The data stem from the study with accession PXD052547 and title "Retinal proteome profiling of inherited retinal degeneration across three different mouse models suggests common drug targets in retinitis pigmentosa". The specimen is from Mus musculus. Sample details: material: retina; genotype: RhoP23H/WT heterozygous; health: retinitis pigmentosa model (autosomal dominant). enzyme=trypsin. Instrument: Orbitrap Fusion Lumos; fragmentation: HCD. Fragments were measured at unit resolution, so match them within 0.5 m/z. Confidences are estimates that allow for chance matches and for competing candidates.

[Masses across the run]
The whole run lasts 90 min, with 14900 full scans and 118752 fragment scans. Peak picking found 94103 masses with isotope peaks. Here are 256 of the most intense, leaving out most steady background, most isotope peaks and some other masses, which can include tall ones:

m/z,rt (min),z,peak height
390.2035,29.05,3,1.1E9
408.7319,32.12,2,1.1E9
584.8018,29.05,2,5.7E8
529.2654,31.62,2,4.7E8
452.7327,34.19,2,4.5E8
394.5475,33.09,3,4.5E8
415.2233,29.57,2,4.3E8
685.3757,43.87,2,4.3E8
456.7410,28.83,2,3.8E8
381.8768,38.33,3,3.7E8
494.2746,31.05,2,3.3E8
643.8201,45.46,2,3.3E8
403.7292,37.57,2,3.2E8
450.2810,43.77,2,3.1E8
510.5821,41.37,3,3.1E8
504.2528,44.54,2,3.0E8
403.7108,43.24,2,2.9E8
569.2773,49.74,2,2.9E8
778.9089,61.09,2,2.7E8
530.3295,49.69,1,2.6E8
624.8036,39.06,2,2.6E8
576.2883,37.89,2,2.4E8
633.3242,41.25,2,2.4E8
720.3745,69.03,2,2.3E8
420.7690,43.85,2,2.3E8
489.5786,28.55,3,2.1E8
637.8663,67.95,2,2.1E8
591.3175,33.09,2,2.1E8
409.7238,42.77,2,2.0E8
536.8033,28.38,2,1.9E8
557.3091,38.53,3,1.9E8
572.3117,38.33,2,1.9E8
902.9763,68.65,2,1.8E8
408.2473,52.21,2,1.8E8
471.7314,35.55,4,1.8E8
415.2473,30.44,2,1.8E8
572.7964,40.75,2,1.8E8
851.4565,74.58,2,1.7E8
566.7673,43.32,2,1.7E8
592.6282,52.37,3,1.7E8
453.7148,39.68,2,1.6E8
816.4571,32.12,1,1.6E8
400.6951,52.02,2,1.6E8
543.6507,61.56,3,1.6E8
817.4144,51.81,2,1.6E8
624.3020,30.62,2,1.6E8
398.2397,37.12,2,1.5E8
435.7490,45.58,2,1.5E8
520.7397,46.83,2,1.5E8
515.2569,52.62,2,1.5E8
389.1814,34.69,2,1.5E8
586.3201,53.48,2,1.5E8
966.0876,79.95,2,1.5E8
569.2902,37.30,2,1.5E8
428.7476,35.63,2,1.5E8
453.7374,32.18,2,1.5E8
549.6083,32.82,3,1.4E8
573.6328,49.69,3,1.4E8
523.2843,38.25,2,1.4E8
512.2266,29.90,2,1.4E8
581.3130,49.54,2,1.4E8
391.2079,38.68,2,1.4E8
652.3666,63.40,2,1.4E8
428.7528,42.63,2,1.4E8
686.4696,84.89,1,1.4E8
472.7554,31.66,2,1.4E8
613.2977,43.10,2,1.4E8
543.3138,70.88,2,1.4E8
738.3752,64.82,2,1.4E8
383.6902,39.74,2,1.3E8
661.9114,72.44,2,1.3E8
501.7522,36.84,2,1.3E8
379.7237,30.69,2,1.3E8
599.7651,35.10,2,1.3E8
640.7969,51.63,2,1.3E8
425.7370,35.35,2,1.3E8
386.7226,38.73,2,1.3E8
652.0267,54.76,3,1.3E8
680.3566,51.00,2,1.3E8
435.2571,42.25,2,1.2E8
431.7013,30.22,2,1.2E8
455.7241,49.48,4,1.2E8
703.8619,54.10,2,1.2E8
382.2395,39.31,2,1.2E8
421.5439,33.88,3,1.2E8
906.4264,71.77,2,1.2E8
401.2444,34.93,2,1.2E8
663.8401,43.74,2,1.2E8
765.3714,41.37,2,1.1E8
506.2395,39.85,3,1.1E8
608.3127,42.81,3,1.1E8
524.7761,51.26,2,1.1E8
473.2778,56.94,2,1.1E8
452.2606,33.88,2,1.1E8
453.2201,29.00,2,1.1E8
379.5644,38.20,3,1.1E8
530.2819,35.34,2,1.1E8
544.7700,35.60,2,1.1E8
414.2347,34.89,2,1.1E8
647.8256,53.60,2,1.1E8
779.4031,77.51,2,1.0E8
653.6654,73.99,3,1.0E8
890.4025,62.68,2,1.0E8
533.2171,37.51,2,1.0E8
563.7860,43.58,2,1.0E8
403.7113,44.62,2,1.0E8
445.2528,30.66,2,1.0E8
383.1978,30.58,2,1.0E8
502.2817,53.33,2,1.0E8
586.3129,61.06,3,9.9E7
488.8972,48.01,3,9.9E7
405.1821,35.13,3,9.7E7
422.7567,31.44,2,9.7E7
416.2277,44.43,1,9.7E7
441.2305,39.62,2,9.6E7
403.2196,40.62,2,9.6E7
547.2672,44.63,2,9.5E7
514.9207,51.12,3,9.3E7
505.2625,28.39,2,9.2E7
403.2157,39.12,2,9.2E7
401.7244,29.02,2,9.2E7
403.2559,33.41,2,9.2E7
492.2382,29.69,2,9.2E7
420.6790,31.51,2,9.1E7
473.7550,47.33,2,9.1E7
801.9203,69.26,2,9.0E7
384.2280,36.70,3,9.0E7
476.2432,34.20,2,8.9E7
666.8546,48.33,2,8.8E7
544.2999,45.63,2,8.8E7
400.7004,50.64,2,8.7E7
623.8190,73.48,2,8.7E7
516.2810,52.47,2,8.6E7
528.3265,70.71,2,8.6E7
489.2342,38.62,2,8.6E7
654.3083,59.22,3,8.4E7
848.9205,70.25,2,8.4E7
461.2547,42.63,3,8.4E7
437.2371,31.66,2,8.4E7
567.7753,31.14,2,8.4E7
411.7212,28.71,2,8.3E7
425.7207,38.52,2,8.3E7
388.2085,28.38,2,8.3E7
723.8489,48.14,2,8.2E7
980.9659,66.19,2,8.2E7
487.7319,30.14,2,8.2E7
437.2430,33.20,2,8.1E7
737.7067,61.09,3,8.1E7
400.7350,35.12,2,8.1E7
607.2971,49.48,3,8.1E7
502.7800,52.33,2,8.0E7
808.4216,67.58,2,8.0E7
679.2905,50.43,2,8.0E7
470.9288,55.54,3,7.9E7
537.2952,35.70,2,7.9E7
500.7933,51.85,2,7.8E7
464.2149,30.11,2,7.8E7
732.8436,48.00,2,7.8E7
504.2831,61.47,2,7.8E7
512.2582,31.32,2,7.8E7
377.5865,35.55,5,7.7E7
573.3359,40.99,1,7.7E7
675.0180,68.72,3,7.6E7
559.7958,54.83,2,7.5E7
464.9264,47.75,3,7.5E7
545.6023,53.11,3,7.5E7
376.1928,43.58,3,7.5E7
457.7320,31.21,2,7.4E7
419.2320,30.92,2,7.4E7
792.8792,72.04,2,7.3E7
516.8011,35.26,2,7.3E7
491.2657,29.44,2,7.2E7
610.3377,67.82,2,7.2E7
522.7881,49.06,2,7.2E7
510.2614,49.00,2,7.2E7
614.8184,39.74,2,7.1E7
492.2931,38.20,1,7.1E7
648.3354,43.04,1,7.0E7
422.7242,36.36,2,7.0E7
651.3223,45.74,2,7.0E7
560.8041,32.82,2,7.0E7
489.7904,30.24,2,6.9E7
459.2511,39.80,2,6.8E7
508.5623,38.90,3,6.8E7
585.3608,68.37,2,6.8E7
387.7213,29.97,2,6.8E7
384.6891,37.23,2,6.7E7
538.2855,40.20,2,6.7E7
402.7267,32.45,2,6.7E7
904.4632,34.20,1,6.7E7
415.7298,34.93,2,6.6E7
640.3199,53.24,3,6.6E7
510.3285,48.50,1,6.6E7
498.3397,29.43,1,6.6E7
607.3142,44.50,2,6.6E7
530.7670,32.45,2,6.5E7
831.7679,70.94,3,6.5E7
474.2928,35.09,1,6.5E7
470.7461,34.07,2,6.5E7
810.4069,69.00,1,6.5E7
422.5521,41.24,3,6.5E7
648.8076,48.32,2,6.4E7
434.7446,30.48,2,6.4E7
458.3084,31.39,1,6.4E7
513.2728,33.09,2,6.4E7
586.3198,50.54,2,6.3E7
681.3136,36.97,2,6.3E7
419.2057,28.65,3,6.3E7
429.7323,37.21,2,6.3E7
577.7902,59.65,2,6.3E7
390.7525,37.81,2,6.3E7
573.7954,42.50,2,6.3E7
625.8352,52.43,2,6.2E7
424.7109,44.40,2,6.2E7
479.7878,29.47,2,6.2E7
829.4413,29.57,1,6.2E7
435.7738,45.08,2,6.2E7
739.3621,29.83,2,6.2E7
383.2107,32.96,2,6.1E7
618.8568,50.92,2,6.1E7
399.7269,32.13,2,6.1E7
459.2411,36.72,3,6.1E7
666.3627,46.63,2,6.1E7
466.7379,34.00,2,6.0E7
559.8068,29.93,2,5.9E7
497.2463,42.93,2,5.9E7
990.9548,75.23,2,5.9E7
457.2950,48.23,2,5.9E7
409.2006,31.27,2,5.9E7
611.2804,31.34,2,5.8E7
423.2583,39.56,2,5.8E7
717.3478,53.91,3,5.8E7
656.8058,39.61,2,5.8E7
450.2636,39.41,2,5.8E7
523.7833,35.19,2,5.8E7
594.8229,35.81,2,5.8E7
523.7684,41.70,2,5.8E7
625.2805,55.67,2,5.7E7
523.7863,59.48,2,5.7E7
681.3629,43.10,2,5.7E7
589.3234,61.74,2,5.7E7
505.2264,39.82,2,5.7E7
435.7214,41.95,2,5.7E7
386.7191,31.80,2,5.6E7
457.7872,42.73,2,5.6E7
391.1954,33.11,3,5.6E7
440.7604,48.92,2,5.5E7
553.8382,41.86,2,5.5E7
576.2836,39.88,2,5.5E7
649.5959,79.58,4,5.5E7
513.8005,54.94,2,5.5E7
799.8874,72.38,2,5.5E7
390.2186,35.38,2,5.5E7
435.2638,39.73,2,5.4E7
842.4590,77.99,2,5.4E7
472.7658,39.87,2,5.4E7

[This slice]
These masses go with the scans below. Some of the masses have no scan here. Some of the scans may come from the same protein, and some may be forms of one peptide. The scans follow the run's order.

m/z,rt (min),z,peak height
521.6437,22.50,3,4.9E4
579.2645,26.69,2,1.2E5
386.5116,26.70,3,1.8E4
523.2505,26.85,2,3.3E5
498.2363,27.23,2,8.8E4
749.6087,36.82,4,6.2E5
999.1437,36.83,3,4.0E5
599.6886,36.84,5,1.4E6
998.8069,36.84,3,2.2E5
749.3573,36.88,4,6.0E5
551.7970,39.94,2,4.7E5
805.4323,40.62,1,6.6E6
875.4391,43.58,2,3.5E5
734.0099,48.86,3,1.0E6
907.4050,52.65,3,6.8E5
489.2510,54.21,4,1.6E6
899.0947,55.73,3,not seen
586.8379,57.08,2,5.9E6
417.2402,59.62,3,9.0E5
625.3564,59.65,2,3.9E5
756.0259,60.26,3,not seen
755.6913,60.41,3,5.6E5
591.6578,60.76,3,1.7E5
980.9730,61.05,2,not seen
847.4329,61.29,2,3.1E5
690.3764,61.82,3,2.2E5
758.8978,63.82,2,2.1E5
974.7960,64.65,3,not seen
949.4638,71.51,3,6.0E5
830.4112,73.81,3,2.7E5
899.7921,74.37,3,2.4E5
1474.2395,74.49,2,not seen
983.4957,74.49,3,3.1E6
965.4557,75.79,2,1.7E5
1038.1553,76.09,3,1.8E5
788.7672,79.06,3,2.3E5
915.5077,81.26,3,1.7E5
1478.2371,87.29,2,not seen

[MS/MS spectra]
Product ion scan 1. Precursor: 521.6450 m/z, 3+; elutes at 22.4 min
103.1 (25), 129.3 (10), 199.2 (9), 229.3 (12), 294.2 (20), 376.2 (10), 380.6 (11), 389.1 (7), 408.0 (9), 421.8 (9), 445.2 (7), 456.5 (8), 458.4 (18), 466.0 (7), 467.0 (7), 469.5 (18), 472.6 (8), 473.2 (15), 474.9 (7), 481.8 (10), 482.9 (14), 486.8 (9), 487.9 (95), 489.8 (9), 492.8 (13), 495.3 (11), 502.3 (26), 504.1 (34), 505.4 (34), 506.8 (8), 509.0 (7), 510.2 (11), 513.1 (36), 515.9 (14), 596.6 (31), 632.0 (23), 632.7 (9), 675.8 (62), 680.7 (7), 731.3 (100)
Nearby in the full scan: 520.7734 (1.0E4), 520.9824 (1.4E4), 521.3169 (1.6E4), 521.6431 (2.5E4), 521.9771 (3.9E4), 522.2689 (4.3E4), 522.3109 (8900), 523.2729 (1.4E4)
Suggested sequence: EKLLYGLASVKDVK
Probability: 35%
Protein: Glutamyl aminopeptidase (Enpep, P16406), if the peptide is right
Assignments:
- 445.2: b8²⁺
- 515.9: precursor-H2O³⁺
- 596.6: y11²⁺

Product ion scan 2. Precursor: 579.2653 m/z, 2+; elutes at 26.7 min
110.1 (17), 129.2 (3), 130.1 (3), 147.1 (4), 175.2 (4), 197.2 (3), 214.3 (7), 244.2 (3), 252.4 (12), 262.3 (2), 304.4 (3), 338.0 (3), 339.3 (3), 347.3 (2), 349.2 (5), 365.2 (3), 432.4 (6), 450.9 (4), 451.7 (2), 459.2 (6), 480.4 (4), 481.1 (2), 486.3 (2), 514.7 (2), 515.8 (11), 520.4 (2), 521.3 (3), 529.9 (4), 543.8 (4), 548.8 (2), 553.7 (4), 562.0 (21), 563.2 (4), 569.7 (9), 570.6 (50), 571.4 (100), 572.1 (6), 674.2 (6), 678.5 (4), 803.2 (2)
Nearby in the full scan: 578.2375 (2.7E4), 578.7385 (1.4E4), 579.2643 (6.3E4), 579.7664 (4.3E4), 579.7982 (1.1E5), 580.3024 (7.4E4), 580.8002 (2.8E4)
Suggested sequence: HNLDNSQSDK
Probability: 99%
Protein: MKIAA3013 protein (Scaf11, Q6ZPE9)
Assignments:
- 129.2: y1-H2O
- 147.1: y1
- 244.2: y2-H2O
- 252.4: b2
- 262.3: y2
- 347.3: b3-H2O
- 349.2: y3
- 365.2: b3
- 480.4: b4
- 570.6: precursor-H2O²⁺
- 678.5: y6

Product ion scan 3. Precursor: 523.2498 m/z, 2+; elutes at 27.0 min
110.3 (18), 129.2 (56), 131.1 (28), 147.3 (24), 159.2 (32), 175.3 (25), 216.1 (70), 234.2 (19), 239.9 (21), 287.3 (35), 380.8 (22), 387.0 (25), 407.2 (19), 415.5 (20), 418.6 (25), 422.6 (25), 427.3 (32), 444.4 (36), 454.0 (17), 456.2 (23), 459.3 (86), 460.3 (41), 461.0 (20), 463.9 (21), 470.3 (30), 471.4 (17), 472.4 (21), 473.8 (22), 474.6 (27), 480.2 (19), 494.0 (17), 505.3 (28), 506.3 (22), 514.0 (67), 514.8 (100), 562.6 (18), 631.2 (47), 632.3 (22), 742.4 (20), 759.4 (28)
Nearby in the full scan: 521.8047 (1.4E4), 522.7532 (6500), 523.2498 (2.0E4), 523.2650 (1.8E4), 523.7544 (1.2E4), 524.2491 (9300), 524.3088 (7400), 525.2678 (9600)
Suggested sequence: SAGAQGDPQSK
Probability: 99%
Protein: IQ motif and SEC7 domain-containing protein 3 (Iqsec3, Q3TES0)
Assignments:
- 129.2: y1-H2O
- 131.1: a2
- 147.3: y1
- 159.2: b2
- 216.1: b3
- 234.2: y2
- 287.3: b4
- 444.4: y9²⁺
- 459.3: y4
- 472.4: b6
- 514.0: precursor-H2O²⁺
- 631.2: y6
- 632.3: y6 isotope
- 742.4: y7-NH3
- 759.4: y7

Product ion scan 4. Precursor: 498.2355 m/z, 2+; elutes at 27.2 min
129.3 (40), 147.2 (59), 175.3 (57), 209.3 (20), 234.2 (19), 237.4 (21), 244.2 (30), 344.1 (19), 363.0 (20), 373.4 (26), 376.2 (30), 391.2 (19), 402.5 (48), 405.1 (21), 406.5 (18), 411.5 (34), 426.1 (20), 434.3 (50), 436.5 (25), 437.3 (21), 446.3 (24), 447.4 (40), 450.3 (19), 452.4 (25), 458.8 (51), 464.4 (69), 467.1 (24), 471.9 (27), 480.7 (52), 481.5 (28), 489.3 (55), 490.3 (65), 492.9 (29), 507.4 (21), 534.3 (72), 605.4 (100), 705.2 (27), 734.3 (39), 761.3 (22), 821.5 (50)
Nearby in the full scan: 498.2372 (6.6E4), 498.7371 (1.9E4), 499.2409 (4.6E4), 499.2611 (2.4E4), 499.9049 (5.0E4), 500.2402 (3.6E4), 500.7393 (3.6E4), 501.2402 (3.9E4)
Suggested sequence: SSSEASAAASK
Probability: 99%
Protein: IQ motif and SEC7 domain-containing protein 3 (Iqsec3, Q3TES0)
Assignments:
- 147.2: y1 or a2
- 175.3: b2
- 234.2: y2 or a3
- 244.2: b3-H2O
- 373.4: b4-H2O
- 376.2: y4
- 391.2: b4
- 411.5: y9²⁺
- 447.4: y5
- 489.3: precursor-H2O²⁺
- 534.3: y6
- 605.4: y7
- 734.3: y8
- 821.5: y9

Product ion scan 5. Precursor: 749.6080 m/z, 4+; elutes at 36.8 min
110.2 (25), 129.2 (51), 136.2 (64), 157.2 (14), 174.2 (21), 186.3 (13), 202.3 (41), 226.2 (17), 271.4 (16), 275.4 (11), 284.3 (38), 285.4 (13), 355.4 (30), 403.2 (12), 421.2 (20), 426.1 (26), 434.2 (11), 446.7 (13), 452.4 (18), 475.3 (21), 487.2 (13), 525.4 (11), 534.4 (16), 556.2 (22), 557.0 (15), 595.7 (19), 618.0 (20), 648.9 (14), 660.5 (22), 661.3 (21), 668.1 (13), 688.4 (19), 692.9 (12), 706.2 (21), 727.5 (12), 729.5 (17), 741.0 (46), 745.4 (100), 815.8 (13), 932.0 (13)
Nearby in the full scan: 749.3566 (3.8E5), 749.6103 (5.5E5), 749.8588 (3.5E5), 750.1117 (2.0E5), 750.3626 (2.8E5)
Suggested sequence: NSSYVHGGVDASGKPQEAVYGQNDIHHK picked at isotope +1
Probability: 65%
Other contenders: NSSYVHGGVDASGKPQEAVYGQN[Deamidated]DIHHK [15%]; NSSYVHGGVDASGKPQEAVYGQ[Deamidated]NDIHHK [5%]
Protein: Ras GTPase-activating protein-binding protein 2 (G3bp2, P97379)
Assignments, assuming the first:
- 110.2: imm(H)
- 129.2: y1-H2O
- 136.2: imm(Y)
- 174.2: a2
- 202.3: b2
- 284.3: y2
- 421.2: y3
- 434.2: b4-H2O
- 452.4: b4
- 534.4: y4
- 688.4: b6
- 706.2: y12²⁺
- 727.5: b7-H2O
- 745.4: b7
- 932.0: y26³⁺

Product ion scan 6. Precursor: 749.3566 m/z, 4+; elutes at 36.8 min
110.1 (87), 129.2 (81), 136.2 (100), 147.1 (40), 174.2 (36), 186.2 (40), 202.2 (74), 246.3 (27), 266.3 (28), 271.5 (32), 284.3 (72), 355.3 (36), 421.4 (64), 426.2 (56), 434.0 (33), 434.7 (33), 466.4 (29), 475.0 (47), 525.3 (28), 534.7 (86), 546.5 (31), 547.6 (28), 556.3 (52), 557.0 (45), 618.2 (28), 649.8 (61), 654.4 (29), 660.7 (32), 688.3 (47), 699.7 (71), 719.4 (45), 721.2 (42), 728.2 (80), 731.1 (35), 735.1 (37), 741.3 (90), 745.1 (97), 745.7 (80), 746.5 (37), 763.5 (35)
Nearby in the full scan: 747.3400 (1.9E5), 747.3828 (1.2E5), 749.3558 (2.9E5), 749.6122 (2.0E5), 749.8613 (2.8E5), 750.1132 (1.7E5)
Suggested sequence: NSSYVHGGVDASGKPQEAVYGQNDIHHK
Probability: 90%
Protein: Ras GTPase-activating protein-binding protein 2 (G3bp2, P97379)
Assignments:
- 110.1: imm(H)
- 129.2: y1-H2O
- 136.2: imm(Y)
- 147.1: y1
- 174.2: a2
- 202.2: b2
- 266.3: y2-H2O
- 284.3: y2
- 421.4: y3
- 534.7: y4
- 660.7: y18³⁺
- 688.3: b6
- 763.5: y6

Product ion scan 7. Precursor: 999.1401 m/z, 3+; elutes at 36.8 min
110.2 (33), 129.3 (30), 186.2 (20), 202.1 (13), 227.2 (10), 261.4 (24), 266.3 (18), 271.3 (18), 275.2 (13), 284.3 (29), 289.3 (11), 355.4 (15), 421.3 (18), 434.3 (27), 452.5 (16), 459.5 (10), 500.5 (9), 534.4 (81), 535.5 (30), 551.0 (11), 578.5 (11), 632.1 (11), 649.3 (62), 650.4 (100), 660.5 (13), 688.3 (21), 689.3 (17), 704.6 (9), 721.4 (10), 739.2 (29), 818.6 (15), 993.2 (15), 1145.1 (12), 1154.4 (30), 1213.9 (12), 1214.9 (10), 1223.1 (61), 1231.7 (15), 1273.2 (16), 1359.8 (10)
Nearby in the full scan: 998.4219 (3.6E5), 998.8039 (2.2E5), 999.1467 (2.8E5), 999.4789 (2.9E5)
Suggested sequence: NSSYVHGGVDASGKPQEAVYGQN[Deamidated]DIHHK
Probability: 50%
Other contenders: NSSYVHGGVDASGKPQEAVYGQNDIHHK picked at isotope +1 [20%]; NSSYVHGGVDASGKPQ[Deamidated]EAVYGQNDIHHK [10%]; NSSYVHGGVDASGKPQEAVYGQ[Deamidated]NDIHHK [10%]
Protein: Ras GTPase-activating protein-binding protein 2 (G3bp2, P97379)
Assignments, assuming the first:
- 110.2: imm(H)
- 129.3: y1-H2O
- 202.1: b2
- 266.3: y2-H2O
- 284.3: y2
- 289.3: b3
- 421.3: y3
- 434.3: b4-H2O
- 534.4: y4
- 535.5: y4 isotope
- 649.3: y5
- 688.3: b6
- 993.2: precursor-H2O³⁺
- 1154.4: y22²⁺
- 1223.1: y23²⁺
- 1231.7: b24²⁺ or b13
- 1359.8: b14

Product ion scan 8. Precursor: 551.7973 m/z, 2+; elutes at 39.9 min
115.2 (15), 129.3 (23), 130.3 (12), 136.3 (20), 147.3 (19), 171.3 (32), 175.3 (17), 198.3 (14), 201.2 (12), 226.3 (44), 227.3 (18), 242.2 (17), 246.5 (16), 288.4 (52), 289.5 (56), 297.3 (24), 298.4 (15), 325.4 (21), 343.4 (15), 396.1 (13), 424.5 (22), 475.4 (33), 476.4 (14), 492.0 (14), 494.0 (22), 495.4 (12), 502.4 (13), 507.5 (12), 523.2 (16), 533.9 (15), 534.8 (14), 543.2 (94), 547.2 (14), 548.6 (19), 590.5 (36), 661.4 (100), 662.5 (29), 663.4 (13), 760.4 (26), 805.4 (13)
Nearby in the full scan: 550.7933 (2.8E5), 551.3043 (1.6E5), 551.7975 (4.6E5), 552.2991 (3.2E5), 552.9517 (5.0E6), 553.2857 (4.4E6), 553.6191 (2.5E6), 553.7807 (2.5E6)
Suggested sequence: LGATVADSGVGR
Probability: 99%
Protein: Serine/threonine-protein kinase WNK1 (Wnk1, P83741)
Assignments:
- 171.3: b2
- 175.3: y1
- 242.2: b3
- 325.4: b4-H2O
- 343.4: b4
- 424.5: b5-H2O
- 475.4: y5
- 476.4: y5 isotope
- 495.4: b6-H2O or y11²⁺
- 543.2: precursor-H2O²⁺
- 590.5: y6
- 661.4: y7
- 662.5: y7 isotope
- 760.4: y8

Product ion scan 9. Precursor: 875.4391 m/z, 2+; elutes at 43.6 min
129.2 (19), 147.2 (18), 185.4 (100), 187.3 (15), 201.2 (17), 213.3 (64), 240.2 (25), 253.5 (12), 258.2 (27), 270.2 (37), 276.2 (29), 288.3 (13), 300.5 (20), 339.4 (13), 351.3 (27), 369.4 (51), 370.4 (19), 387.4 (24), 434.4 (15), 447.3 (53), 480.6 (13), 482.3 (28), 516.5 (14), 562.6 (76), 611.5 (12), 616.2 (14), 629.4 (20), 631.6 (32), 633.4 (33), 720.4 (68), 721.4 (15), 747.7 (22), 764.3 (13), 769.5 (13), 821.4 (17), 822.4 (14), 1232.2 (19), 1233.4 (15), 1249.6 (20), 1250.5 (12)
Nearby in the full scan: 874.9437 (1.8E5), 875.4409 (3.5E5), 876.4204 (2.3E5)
Suggested sequence: VISSIEQKTMADGNEK
Probability: 99%
Protein: 14-3-3 protein eta (Ywhah, P68510)
Assignments:
- 129.2: y1-H2O
- 147.2: y1
- 185.4: a2
- 213.3: b2
- 258.2: y2-H2O
- 276.2: y2
- 369.4: b4-H2O
- 387.4: b4
- 447.3: y4
- 482.3: b5-H2O
- 611.5: b6-H2O
- 629.4: b6
- 633.4: y6
- 764.3: y7
- 769.5: y14²⁺

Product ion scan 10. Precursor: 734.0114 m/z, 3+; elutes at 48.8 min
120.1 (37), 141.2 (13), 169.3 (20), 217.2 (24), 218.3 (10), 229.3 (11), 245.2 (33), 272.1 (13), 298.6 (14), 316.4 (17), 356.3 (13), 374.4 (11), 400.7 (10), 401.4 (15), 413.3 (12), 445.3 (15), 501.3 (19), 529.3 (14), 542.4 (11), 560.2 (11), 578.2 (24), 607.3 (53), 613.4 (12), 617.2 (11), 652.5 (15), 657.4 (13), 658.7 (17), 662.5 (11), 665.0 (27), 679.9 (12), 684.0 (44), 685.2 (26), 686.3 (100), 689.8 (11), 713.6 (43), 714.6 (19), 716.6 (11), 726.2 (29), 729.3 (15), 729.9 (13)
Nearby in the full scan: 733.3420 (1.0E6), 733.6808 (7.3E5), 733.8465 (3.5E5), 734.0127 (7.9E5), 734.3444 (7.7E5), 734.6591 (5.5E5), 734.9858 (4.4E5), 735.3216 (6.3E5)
Suggested sequence: unassigned

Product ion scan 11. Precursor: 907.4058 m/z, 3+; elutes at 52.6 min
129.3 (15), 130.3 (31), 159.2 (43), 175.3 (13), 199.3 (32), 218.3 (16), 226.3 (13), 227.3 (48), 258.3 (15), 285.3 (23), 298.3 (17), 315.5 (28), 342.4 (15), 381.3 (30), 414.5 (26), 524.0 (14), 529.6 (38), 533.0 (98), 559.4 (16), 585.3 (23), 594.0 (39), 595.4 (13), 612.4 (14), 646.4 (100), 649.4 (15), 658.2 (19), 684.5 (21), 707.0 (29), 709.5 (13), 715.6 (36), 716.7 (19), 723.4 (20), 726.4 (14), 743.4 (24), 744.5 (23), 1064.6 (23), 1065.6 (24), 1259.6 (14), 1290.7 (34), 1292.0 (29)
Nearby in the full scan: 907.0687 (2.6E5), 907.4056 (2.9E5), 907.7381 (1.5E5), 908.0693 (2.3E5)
Suggested sequence: QREPTMQWQEDPEPEDENVYAK picked at isotope +1
Probability: 80%
Protein: NADH dehydrogenase [ubiquinone] 1 beta subcomplex subunit 11, mitochondrial (Ndufb11, O09111), if the peptide is right
Assignments:
- 129.3: y1-H2O
- 159.2: imm(W)
- 218.3: y2
- 285.3: b2
- 381.3: y3
- 414.5: b3
- 529.6: b8²⁺
- 533.0: y9²⁺
- 595.4: b5-NH3
- 612.4: b5
- 658.2: b10²⁺
- 715.6: b11²⁺
- 723.4: y6
- 726.4: b6-NH3
- 743.4: b6
- 1064.6: y9
- 1290.7: y11

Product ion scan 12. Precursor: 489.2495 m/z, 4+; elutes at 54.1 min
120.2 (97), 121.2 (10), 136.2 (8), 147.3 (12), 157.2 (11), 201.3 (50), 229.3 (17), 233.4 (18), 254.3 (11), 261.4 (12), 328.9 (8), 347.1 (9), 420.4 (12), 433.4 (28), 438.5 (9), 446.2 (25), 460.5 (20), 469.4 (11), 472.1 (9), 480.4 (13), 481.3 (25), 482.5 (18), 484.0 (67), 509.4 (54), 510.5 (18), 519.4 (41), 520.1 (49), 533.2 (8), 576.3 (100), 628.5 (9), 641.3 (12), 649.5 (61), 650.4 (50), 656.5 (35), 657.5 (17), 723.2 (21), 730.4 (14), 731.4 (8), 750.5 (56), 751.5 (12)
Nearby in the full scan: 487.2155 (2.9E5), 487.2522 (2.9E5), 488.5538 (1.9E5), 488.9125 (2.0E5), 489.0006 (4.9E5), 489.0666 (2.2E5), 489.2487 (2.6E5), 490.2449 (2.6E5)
Suggested sequence: RPPSAFFLFC[Carbamidomethyl]SEN[Deamidated]RPK
Probability: 50%
Other contenders: RPPSAFFLFC[Carbamidomethyl]SENRPK picked at isotope +1 [35%]
Protein: High mobility group protein B2 (Hmgb2, P30681)
Assignments, assuming the first:
- 120.2: imm(F)
- 147.3: y1
- 254.3: b2
- 328.9: b6²⁺
- 347.1: y8³⁺
- 446.2: y7²⁺
- 481.3: a5
- 509.4: b5
- 510.5: b5 isotope
- 520.1: y8²⁺
- 576.3: y9²⁺
- 723.2: y11²⁺

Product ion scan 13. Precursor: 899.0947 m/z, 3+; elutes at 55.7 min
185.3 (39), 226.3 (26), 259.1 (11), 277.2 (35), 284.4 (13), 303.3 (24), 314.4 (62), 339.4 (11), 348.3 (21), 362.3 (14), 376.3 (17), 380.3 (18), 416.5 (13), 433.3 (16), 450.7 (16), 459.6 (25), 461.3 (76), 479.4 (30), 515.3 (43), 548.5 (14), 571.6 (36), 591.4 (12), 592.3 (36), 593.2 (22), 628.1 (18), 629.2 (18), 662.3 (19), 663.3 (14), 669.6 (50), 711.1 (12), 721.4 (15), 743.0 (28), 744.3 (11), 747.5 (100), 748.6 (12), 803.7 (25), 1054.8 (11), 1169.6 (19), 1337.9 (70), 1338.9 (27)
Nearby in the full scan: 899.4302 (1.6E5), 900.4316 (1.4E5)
Suggested sequence: LEHVLPNPQLLC[Carbamidomethyl]C[Carbamidomethyl]DNTQNDANTK picked at isotope +1
Probability: 80%
Protein: SH3-containing GRB2-like protein 3-interacting protein 1 (Sgip1, Q8VD37), if the peptide is right
Assignments:
- 362.3: y3
- 380.3: b3
- 416.5: y4-NH3
- 433.3: y4
- 461.3: b4-H2O
- 479.4: b4
- 515.3: b9²⁺
- 548.5: y5
- 571.6: b10²⁺
- 592.3: b5
- 628.1: b11²⁺
- 662.3: y6
- 803.7: b7

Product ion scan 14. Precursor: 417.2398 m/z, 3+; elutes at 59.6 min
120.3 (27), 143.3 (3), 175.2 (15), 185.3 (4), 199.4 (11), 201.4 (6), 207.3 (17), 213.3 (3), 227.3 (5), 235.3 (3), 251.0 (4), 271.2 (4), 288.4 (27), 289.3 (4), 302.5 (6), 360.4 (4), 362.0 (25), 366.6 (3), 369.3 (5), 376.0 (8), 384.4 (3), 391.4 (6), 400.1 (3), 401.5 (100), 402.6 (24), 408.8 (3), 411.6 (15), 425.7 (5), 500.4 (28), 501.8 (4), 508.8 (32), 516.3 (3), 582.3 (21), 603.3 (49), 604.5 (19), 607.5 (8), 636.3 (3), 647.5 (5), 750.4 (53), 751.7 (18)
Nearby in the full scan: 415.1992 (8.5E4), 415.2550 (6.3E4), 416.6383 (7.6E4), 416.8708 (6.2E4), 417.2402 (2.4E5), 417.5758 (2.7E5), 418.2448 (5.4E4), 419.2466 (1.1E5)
Suggested sequence: SFRPDFVLIR
Probability: 99%
Protein: Synapsin-2 (Syn2, Q64332)
Assignments:
- 120.3: imm(F)
- 175.2: y1
- 201.4: y3²⁺
- 207.3: a2
- 235.3: b2
- 288.4: y2
- 302.5: b5²⁺
- 376.0: b6²⁺
- 384.4: y3-NH3
- 391.4: b3
- 401.5: y3
- 402.6: y3 isotope
- 411.6: precursor-H2O³⁺
- 500.4: y4
- 508.8: y8²⁺
- 582.3: y9²⁺
- 603.3: b5
- 604.5: b5 isotope
- 647.5: y5
- 750.4: b6

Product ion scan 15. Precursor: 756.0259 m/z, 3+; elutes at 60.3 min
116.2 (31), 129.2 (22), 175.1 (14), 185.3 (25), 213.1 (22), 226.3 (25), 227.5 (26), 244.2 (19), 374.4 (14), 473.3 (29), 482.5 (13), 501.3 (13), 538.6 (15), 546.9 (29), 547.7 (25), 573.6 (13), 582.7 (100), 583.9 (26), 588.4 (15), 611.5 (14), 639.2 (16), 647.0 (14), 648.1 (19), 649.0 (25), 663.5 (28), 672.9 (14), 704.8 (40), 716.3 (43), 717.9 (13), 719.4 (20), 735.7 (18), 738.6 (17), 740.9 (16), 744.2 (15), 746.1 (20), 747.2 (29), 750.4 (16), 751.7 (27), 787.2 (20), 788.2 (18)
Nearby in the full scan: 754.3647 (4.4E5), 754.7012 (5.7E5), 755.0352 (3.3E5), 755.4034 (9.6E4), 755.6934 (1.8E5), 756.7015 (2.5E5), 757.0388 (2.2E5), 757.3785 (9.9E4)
Suggested sequence: ADRDESSPYAAMLAAQDVAQR picked at isotope +1
Probability: 90%
Protein: Small ribosomal subunit protein uS11 (Rps14, P62264)
Assignments:
- 175.1: y1
- 473.3: y4
- 546.9: b10²⁺
- 582.7: b11²⁺
- 588.4: y5
- 648.1: b12²⁺
- 704.8: y13²⁺ or b13²⁺
- 716.3: y6
- 787.2: y7

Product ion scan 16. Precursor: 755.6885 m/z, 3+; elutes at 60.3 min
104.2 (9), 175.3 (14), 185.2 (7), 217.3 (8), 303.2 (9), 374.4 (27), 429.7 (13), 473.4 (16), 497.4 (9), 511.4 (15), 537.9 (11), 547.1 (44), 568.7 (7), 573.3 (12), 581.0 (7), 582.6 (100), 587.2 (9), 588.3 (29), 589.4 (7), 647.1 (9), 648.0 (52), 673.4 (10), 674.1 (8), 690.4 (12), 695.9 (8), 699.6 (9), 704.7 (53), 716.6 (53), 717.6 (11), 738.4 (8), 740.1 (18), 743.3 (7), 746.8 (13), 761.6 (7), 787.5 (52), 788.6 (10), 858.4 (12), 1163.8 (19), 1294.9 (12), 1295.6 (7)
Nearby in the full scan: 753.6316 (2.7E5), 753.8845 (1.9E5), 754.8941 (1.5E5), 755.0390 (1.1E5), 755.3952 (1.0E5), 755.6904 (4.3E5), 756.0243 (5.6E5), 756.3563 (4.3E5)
Suggested sequence: ADRDESSPYAAMLAAQDVAQR
Probability: 99%
Protein: Small ribosomal subunit protein uS11 (Rps14, P62264)
Assignments:
- 104.2: imm(M)
- 175.3: y1
- 303.2: y2
- 374.4: y3
- 429.7: b8²⁺ or y8²⁺
- 473.4: y4
- 511.4: b9²⁺
- 537.9: b10-H2O²⁺
- 547.1: b10²⁺
- 573.3: b11-H2O²⁺
- 582.6: b11²⁺
- 587.2: b5
- 588.3: y5
- 589.4: y5 isotope
- 648.0: b12²⁺
- 674.1: b6
- 704.7: y13²⁺ or b13²⁺
- 716.6: y6
- 717.6: y6 isotope
- 740.1: b14²⁺
- 743.3: b7-H2O
- 761.6: b7
- 787.5: y7
- 788.6: y7 isotope
- 858.4: y8 or b8
- 1163.8: b11

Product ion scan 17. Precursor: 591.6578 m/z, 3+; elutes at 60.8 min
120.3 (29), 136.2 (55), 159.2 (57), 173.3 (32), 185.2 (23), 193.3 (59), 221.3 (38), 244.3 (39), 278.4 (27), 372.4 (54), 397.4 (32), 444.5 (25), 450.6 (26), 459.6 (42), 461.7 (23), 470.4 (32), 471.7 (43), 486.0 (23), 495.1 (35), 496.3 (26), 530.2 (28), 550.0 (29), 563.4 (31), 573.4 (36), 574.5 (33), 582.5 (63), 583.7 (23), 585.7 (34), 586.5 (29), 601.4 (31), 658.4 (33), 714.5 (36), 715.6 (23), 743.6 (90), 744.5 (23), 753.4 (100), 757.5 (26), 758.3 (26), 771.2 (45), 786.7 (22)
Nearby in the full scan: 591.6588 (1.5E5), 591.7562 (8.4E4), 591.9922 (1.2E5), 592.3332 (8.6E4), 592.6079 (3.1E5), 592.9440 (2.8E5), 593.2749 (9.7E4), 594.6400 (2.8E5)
Suggested sequence: MTNRPSETAALLEVLK
Probability: 90%
Protein: Oxygen-regulated protein 1 (Rp1, P56716)
Assignments:
- 450.6: b8-H2O²⁺ or b8-NH3²⁺
- 459.6: b8²⁺
- 495.1: b9²⁺
- 530.2: b10²⁺
- 585.7: precursor-H2O³⁺
- 601.4: y5
- 714.5: y6
- 757.5: b14²⁺
- 771.2: y14²⁺

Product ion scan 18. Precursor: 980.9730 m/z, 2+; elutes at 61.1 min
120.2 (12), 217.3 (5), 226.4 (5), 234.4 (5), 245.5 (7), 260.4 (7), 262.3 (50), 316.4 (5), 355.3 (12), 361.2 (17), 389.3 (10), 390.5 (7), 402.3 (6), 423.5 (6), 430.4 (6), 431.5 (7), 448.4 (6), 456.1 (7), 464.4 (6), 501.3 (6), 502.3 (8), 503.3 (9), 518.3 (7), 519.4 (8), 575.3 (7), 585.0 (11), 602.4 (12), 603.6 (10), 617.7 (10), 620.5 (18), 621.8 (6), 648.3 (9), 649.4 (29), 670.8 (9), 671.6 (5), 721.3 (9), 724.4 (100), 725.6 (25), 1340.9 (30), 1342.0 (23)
Suggested sequence: FNVSATPEQYVPYSTTR picked at isotope +1
Probability: 90%
Protein: NADH dehydrogenase [ubiquinone] 1 alpha subcomplex subunit 12 (Ndufa12, Q7TMF3)
Assignments:
- 234.4: a2
- 262.3: b2
- 361.2: b3
- 430.4: b4-H2O
- 448.4: b4
- 464.4: y4
- 501.3: b5-H2O
- 502.3: b5-NH3
- 519.4: b5
- 602.4: b6-H2O
- 620.5: b6
- 670.8: y11²⁺
- 721.3: y12²⁺
- 724.4: y6
- 1340.9: y11
- 1342.0: y11 isotope

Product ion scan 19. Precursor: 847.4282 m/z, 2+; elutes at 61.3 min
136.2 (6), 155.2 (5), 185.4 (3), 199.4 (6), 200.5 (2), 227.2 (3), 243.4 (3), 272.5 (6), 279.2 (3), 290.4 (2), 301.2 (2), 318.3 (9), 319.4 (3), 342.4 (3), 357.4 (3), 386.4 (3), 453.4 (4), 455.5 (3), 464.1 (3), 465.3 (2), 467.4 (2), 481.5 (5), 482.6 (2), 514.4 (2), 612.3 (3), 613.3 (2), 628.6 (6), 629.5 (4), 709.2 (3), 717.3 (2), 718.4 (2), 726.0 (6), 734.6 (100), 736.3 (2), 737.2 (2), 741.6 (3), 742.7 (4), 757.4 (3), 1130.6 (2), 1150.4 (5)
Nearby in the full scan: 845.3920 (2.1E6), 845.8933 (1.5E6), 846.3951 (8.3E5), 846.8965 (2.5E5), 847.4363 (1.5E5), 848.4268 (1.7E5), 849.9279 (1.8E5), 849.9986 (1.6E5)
Suggested sequence: LLPGYYMNLN[Deamidated]QNPR
Probability: 45%
Other contenders: LLPGYYMN[Deamidated]LNQNPR [40%]; LLPGYYMNLNQ[Deamidated]NPR [10%]
The fragments leave the site open.
Protein: Phosphatidylinositol 4-phosphate 5-kinase type-1 gamma (Pip5k1c, O70161) (or a close relative)
Assignments, assuming the first:
- 136.2: imm(Y)
- 199.4: a2
- 227.2: b2
- 272.5: y2
- 386.4: y3
- 514.4: y4
- 734.6: y12²⁺
- 742.7: y6

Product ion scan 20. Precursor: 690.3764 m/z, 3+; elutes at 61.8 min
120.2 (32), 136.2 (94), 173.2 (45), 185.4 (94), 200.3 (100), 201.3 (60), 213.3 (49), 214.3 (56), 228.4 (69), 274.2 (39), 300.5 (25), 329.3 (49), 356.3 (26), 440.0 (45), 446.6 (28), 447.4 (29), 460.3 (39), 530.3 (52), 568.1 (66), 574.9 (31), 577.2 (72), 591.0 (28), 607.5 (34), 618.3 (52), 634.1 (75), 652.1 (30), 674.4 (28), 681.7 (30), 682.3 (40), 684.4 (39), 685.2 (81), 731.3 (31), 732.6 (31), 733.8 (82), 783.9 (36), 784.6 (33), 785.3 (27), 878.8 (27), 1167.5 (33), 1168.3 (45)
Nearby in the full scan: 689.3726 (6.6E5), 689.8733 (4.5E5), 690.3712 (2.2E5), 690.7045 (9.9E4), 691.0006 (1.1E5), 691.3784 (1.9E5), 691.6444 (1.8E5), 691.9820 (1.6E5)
Suggested sequence: unidentified

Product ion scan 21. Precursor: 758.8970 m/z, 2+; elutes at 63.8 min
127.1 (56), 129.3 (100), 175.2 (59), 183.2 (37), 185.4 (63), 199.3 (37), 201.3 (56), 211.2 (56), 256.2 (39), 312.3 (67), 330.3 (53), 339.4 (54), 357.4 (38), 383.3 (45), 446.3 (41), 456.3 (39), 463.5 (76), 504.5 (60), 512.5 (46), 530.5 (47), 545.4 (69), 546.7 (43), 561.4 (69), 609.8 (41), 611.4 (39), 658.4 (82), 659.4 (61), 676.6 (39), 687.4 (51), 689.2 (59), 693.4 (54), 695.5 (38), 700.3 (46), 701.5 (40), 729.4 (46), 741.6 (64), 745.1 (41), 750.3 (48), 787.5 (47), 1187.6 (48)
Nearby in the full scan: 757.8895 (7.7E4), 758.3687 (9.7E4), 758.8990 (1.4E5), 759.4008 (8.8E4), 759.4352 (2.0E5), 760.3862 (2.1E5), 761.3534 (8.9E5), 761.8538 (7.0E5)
Suggested sequence: ESIAEVTELEQIR
Probability: 99%
Protein: IQ motif and SEC7 domain-containing protein 3 (Iqsec3, Q3TES0)
Assignments:
- 175.2: y1
- 330.3: b3
- 383.3: b4-H2O
- 530.5: b5
- 545.4: y4
- 658.4: y5
- 750.3: precursor-H2O²⁺
- 787.5: y6
- 1187.6: y10

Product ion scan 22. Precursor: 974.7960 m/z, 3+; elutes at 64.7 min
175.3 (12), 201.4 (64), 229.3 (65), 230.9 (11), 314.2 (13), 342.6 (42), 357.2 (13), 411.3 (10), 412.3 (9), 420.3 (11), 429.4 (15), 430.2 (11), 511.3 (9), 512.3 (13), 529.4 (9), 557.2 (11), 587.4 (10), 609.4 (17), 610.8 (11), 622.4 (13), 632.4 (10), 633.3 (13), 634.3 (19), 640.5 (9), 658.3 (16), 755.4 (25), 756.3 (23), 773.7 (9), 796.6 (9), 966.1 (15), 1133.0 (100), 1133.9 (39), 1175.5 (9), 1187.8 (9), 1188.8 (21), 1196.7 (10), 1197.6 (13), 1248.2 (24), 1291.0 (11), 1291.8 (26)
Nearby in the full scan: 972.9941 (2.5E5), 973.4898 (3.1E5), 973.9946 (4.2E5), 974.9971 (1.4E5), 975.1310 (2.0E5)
Suggested sequence: DLLSTQPSETLASSDSFASTQPTHSWK picked at isotope +1
Probability: 40%
Other contenders: DLLSTQPSETLASSDSFASTQ[Deamidated]PTHSWK [20%]; DLLSTQ[Deamidated]PSETLASSDSFASTQPTHSWK [10%]
Protein: Survival of motor neuron-related-splicing factor 30 (Smndc1, Q8BGT7), if the peptide is right
Assignments, assuming the first:
- 201.4: a2
- 229.3: b2
- 314.2: a3
- 342.6: b3
- 411.3: b4-H2O
- 420.3: y3
- 429.4: b4
- 512.3: b5-H2O
- 557.2: y4
- 640.5: b6-H2O or y5-H2O
- 658.3: y5 or b6
- 755.4: y6 or b7
- 773.7: b15²⁺
- 1133.0: y21²⁺ or b22²⁺
- 1196.7: y22²⁺
- 1291.0: y24²⁺

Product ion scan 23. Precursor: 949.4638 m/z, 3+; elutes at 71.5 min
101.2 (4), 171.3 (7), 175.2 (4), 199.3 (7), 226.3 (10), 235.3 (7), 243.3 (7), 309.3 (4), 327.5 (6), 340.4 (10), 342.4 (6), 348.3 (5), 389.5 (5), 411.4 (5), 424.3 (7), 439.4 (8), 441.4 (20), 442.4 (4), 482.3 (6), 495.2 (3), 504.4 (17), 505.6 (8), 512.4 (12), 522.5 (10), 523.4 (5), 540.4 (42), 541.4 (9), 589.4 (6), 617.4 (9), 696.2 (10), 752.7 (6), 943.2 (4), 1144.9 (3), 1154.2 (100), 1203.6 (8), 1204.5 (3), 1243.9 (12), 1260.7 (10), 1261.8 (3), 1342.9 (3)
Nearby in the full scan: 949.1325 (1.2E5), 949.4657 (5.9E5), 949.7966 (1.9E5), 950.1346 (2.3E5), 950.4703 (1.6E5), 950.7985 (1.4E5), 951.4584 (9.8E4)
Suggested sequence: TPQNVPYQ[Deamidated]DLPHLVNADGQYLFC[Carbamidomethyl]R
Probability: 60%
Other contenders: TPQNVPYQDLPHLVNADGQYLFC[Carbamidomethyl]R picked at isotope +1 [10%]
Protein: Monoglyceride lipase (Mgll, O35678), if the peptide is right
Assignments, assuming the first:
- 171.3: a2
- 175.2: y1
- 199.3: b2
- 309.3: b3-H2O
- 327.5: b3
- 424.3: b4-NH3
- 441.4: b4
- 442.4: b4 isotope
- 482.3: y3
- 512.4: a5
- 522.5: b5-H2O
- 540.4: b5
- 541.4: b5 isotope
- 696.2: b12²⁺
- 1154.2: y19²⁺
- 1203.6: y20²⁺
- 1243.9: y10
- 1260.7: y21²⁺
- 1342.9: y11

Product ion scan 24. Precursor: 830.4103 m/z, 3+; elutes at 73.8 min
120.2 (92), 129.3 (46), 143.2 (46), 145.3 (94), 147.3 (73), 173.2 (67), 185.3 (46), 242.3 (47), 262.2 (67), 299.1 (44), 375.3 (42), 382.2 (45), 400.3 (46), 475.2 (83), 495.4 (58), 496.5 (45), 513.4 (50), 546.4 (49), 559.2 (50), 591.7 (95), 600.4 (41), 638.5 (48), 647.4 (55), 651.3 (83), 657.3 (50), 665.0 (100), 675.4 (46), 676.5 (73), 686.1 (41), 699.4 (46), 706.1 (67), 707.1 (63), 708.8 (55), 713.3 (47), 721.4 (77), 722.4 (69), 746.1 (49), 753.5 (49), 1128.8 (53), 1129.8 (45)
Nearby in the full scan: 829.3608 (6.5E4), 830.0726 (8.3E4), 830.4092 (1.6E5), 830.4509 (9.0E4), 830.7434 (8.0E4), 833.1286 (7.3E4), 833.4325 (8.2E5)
Suggested sequence: TADQTSLHLVDFLVQNC[Carbamidomethyl]GNLDK picked at isotope +1
Probability: 50%
Protein: Arf-GAP with SH3 domain, ANK repeat and PH domain-containing protein 1 (Asap1, Q9QWY8), if the peptide is right
Assignments:
- 120.2: imm(F)
- 145.3: a2
- 147.3: y1
- 173.2: b2
- 262.2: y2
- 375.3: y3
- 546.4: y5
- 591.7: y15³⁺ or b11²⁺
- 665.0: b12²⁺
- 699.4: b7-H2O
- 721.4: b13²⁺

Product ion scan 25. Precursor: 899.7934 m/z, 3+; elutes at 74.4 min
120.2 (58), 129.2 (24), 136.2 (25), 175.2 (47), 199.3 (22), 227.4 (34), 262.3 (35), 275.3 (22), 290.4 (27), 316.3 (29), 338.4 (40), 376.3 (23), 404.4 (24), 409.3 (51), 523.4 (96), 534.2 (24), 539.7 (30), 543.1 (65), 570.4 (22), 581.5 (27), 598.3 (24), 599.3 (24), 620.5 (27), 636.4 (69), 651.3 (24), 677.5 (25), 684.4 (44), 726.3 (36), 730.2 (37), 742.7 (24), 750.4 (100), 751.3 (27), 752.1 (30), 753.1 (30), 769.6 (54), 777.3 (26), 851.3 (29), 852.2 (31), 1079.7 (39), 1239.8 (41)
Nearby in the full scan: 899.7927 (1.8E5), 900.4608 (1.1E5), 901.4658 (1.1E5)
Suggested sequence: KLENLK[Carbamyl]SLDLFNC[Carbamidomethyl]EVTNLNAYR
Probability: 90%
Protein: Acidic leucine-rich nuclear phosphoprotein 32 family member A (Anp32a, O35381)
Assignments:
- 120.2: imm(F)
- 136.2: imm(Y)
- 175.2: y1
- 262.3: y4²⁺
- 338.4: y2
- 409.3: y3
- 523.4: y4
- 543.1: b9²⁺
- 570.4: a5
- 581.5: b5-NH3
- 620.5: y10²⁺
- 636.4: y5
- 677.5: y11²⁺
- 730.2: b12²⁺
- 750.4: y6
- 751.3: y6 isotope
- 769.6: b6
- 1079.7: y9
- 1239.8: y10

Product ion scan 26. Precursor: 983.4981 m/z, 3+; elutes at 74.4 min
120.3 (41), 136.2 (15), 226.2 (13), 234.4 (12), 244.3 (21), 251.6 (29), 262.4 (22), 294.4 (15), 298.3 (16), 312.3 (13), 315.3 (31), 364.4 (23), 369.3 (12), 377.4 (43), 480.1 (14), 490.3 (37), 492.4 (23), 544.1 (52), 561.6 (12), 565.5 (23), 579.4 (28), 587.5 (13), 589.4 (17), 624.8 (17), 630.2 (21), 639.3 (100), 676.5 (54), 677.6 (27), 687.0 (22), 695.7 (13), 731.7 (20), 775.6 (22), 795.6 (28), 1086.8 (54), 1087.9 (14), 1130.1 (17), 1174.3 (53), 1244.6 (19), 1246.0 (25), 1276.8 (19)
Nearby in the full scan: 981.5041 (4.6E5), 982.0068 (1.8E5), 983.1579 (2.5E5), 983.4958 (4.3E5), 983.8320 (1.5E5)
Suggested sequence: LHLQSTDYGNFLANEASPLTVSVIDDK picked at isotope +1
Probability: 60%
Other contenders: LHLQSTDYGN[Deamidated]FLANEASPLTVSVIDDK [25%]
Either deamidation, or the instrument picked a heavier isotope.
Protein: V-type proton ATPase subunit d 1 (Atp6v0d1, P51863)
Assignments, assuming the first:
- 120.3: imm(F)
- 136.2: imm(Y)
- 244.3: y2-H2O
- 262.4: y2
- 364.4: b3
- 377.4: y3
- 480.1: b8²⁺
- 490.3: y4
- 492.4: b4
- 544.1: y10²⁺
- 565.5: b10²⁺
- 579.4: b5
- 587.5: y11²⁺
- 589.4: y5
- 676.5: y6
- 677.6: y6 isotope
- 695.7: b12²⁺
- 775.6: y7
- 795.6: b7
- 1086.8: y10
- 1087.9: y10 isotope
- 1276.8: b11

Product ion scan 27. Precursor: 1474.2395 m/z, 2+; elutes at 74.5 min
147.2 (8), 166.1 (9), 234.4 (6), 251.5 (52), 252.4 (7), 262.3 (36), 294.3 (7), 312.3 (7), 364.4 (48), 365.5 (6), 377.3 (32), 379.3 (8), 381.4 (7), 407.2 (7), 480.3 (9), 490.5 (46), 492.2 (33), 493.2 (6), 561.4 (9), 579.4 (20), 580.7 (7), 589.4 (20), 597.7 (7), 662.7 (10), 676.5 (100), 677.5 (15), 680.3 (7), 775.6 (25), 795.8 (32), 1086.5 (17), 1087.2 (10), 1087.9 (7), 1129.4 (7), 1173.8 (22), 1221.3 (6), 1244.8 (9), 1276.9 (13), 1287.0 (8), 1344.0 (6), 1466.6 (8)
Suggested sequence: LHLQSTDYGNFLANEASPLTVSVIDDK
Probability: 99%
Protein: V-type proton ATPase subunit d 1 (Atp6v0d1, P51863)
Assignments:
- 147.2: y1
- 234.4: b2-NH3
- 251.5: b2
- 262.3: y2
- 364.4: b3
- 365.5: b3 isotope
- 377.3: y3
- 490.5: y4
- 492.2: b4
- 493.2: b4 isotope
- 561.4: b5-H2O
- 579.4: b5
- 589.4: y5
- 662.7: b6-H2O
- 676.5: y6
- 677.5: y6 isotope
- 680.3: b6
- 775.6: y7
- 795.8: b7
- 1086.5: y10
- 1087.2: b20²⁺
- 1173.8: y11
- 1244.8: y12
- 1276.9: b11
- 1344.0: b25²⁺

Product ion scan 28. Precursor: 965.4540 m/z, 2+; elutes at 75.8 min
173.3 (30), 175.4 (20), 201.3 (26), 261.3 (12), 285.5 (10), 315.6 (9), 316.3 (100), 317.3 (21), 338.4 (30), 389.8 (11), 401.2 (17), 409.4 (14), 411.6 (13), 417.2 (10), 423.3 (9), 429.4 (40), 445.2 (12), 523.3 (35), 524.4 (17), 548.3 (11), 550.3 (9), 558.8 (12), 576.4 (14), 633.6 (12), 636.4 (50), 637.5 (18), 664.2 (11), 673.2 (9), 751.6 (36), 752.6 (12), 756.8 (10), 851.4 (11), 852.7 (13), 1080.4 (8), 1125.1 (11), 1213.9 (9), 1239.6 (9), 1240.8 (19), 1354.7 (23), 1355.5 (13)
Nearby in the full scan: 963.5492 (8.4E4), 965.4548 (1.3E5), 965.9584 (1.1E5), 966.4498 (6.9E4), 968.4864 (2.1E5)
Against scan 25, this peptide measures about 767.46 Da lighter. Recurring here: scan 25's y1, y2, y3, y4 and y5.
Suggested sequence: SLDLFNC[Carbamidomethyl]EVTN[Deamidated]LNAYR
Probability: 70%
Other contenders: SLDLFNC[Carbamidomethyl]EVTNLN[Deamidated]AYR [25%]
The fragments leave the site open.
Protein: Acidic leucine-rich nuclear phosphoprotein 32 family member A (Anp32a, O35381)
Assignments, assuming the first:
- 173.3: a2
- 175.4: y1
- 201.3: b2
- 316.3: b3
- 338.4: y2
- 409.4: y3
- 411.6: b4-H2O
- 429.4: b4
- 523.3: y4
- 548.3: a5
- 576.4: b5
- 636.4: y5
- 637.5: y5 isotope
- 751.6: y6
- 752.6: y6 isotope
- 852.7: y7
- 1240.8: y10
- 1354.7: y11
- 1355.5: y11 isotope

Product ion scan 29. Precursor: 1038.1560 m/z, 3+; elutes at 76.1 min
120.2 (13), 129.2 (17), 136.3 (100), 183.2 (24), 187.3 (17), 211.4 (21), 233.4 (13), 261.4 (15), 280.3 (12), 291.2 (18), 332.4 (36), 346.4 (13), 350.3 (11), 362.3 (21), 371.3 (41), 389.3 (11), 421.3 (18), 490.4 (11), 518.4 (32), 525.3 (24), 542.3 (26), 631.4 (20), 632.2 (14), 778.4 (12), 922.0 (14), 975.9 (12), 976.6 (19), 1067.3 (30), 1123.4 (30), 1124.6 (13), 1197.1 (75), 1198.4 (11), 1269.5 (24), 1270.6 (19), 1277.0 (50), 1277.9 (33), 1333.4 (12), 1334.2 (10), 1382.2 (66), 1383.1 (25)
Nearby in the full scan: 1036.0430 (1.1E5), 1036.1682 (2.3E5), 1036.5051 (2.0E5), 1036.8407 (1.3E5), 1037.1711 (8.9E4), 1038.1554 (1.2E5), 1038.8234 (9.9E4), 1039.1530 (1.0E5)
Suggested sequence: VSYPLC[Carbamidomethyl]FIFSSPVGC[Carbamidomethyl]KPEQ[Deamidated]QMMYAGSK
Probability: 40%
Other contenders: VSYPLC[Carbamidomethyl]FIFSSPVGC[Carbamidomethyl]KPEQQ[Deamidated]MMYAGSK [35%]
The fragments leave the site open.
Protein: Glia maturation factor beta (Gmfb, Q9CQI3) (or a close relative), if the peptide is right
Assignments, assuming the first:
- 120.2: imm(F)
- 129.2: y1-H2O
- 136.3: imm(Y)
- 291.2: y3
- 350.3: b3
- 362.3: y4
- 525.3: y5
- 542.3: b5-H2O
- 922.0: b16²⁺ or y24³⁺
- 1067.3: y19²⁺
- 1123.4: y20²⁺
- 1197.1: y21²⁺
- 1270.6: y11
- 1277.0: y22²⁺
- 1382.2: y24²⁺

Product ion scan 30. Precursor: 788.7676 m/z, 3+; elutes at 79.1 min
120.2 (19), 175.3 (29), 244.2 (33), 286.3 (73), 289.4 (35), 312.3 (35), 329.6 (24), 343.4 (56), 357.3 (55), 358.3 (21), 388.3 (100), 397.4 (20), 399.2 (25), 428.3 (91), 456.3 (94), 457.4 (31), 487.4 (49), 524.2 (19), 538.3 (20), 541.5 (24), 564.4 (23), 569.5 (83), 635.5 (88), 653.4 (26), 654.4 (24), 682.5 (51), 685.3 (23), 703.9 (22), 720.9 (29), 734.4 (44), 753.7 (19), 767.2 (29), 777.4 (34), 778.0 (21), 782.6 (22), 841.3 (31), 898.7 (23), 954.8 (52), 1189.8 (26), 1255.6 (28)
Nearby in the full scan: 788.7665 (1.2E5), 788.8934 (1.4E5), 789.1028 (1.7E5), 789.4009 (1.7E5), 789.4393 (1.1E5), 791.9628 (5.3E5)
Suggested sequence: LGDAVILGAGQLFQAQQDLLHR picked at isotope +1
Probability: 90%
Protein: Nuclear pore complex protein Nup160 (Nup160, Q9Z0W3)
Assignments:
- 120.2: imm(F)
- 175.3: y1
- 286.3: b3
- 312.3: y2
- 357.3: b4
- 456.3: b5
- 457.4: b5 isotope
- 538.3: y4
- 541.5: a6
- 569.5: b6
- 653.4: y5
- 682.5: b7
- 685.3: y11²⁺
- 777.4: y13²⁺
- 841.3: y15²⁺
- 954.8: y17²⁺
- 1255.6: y10 or b13

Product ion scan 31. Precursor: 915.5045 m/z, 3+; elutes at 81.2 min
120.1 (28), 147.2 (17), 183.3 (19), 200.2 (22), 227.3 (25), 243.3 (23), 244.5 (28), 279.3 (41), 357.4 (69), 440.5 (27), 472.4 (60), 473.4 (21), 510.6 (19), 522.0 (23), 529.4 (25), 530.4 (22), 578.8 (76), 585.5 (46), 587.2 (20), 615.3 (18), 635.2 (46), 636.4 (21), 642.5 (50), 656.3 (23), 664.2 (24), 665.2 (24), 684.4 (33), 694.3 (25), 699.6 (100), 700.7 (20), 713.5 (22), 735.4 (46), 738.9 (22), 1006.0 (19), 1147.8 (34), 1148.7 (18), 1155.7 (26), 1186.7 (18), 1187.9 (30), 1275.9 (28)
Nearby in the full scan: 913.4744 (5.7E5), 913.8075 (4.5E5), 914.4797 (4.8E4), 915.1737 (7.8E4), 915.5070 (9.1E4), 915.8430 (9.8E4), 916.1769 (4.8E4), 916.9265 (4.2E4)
Suggested sequence: GIIRPGTAFELLEAQAATGYVIDPIK picked at isotope +1
Probability: 30%
Other contenders: GIIRPGTAFELLEAQ[Deamidated]AATGYVIDPIK [10%]
Protein: Plectin (Plec, Q9QXS1), if the peptide is right
Assignments, assuming the first:
- 120.1: imm(F)
- 147.2: y1
- 243.3: y2-NH3
- 357.4: y3
- 440.5: b4
- 472.4: y4
- 473.4: y4 isotope
- 522.0: b10²⁺
- 585.5: y5
- 635.2: b12²⁺
- 665.2: y13-H2O²⁺
- 684.4: y6
- 699.6: b13²⁺
- 735.4: b14²⁺
- 1147.8: y11
- 1148.7: y11 isotope
- 1155.7: b11
- 1275.9: y12

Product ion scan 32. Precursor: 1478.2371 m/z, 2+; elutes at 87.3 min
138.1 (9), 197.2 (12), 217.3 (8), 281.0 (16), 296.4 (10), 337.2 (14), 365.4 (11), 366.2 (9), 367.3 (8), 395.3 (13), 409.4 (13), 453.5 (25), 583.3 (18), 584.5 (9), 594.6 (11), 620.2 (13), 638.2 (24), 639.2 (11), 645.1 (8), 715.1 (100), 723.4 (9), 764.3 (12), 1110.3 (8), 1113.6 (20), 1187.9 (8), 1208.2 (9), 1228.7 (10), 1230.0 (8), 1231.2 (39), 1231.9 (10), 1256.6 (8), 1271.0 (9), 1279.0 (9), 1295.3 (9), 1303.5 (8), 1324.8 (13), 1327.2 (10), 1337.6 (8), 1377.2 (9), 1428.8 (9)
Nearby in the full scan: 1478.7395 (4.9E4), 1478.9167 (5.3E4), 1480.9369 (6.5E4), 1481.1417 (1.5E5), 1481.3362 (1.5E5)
Suggested sequence: unidentified

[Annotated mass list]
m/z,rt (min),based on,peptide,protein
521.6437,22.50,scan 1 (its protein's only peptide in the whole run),EKLLYGLASVKDVK (only a guess),"Enpep, if the peptide is right (rests on one peptide)"
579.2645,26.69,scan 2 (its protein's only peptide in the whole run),HNLDNSQSDK,Scaf11 (rests on one peptide)
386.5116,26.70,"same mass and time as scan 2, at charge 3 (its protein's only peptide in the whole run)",HNLDNSQSDK,Scaf11 (rests on one peptide)
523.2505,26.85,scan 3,SAGAQGDPQSK,Iqsec3
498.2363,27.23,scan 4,SSSEASAAASK,Iqsec3
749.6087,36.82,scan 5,NSSYVHGGVDASGKPQEAVYGQNDIHHK picked at isotope +1 (modification uncertain),G3bp2
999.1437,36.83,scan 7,NSSYVHGGVDASGKPQEAVYGQN[Deamidated]DIHHK (modification uncertain),G3bp2
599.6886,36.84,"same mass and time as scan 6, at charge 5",NSSYVHGGVDASGKPQEAVYGQNDIHHK,G3bp2
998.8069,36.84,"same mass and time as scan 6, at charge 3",NSSYVHGGVDASGKPQEAVYGQNDIHHK,G3bp2
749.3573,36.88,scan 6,NSSYVHGGVDASGKPQEAVYGQNDIHHK,G3bp2
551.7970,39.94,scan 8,LGATVADSGVGR,Wnk1
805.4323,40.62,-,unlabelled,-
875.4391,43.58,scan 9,VISSIEQKTMADGNEK,Ywhah
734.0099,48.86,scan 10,unlabelled,-
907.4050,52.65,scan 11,QREPTMQWQEDPEPEDENVYAK picked at isotope +1 (uncertain),"Ndufb11, if the peptide is right"
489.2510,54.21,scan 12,RPPSAFFLFC[Carbamidomethyl]SEN[Deamidated]RPK (modification uncertain),Hmgb2
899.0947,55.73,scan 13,LEHVLPNPQLLC[Carbamidomethyl]C[Carbamidomethyl]DNTQNDANTK picked at isotope +1 (uncertain),"Sgip1, if the peptide is right"
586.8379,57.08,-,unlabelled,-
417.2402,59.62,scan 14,SFRPDFVLIR,Syn2
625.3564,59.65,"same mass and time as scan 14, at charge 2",SFRPDFVLIR,Syn2
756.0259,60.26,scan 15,ADRDESSPYAAMLAAQDVAQR picked at isotope +1,Rps14
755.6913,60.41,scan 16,ADRDESSPYAAMLAAQDVAQR,Rps14
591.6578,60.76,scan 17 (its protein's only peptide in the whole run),MTNRPSETAALLEVLK,Rp1 (rests on one peptide)
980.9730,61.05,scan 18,FNVSATPEQYVPYSTTR picked at isotope +1,Ndufa12
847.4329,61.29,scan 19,LLPGYYMNLN[Deamidated]QNPR (site uncertain),Pip5k1c (or a close relative)
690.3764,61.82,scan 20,unlabelled,-
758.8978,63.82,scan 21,ESIAEVTELEQIR,Iqsec3
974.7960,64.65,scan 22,DLLSTQPSETLASSDSFASTQPTHSWK picked at isotope +1 (only a guess),"Smndc1, if the peptide is right"
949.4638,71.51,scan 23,TPQNVPYQ[Deamidated]DLPHLVNADGQYLFC[Carbamidomethyl]R (uncertain),"Mgll, if the peptide is right"
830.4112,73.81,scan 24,TADQTSLHLVDFLVQNC[Carbamidomethyl]GNLDK picked at isotope +1 (only a guess),"Asap1, if the peptide is right"
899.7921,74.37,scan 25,KLENLK[Carbamyl]SLDLFNC[Carbamidomethyl]EVTNLNAYR,Anp32a
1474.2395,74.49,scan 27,LHLQSTDYGNFLANEASPLTVSVIDDK,Atp6v0d1
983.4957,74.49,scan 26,LHLQSTDYGNFLANEASPLTVSVIDDK picked at isotope +1 (uncertain),Atp6v0d1
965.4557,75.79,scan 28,SLDLFNC[Carbamidomethyl]EVTN[Deamidated]LNAYR (site uncertain),Anp32a
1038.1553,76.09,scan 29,VSYPLC[Carbamidomethyl]FIFSSPVGC[Carbamidomethyl]KPEQ[Deamidated]QMMYAGSK (only a guess),"Gmfb (or a close relative), if the peptide is right"
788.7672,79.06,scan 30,LGDAVILGAGQLFQAQQDLLHR picked at isotope +1,Nup160
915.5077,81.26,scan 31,GIIRPGTAFELLEAQAATGYVIDPIK picked at isotope +1 (only a guess),"Plec, if the peptide is right"
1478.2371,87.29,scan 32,unlabelled,-

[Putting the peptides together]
- Scans 3, 4 and 21: 3 peptides of IQ motif and SEC7 domain-containing protein 3 (Iqsec3, Q3TES0). These scans cover residues 613-623, 980-992 and 1010-1020 of its 1195 residues.
- Scans 25 and 28: 2 peptides of Acidic leucine-rich nuclear phosphoprotein 32 family member A (Anp32a, O35381). These scans cover residues 111-132 of its 247 residues.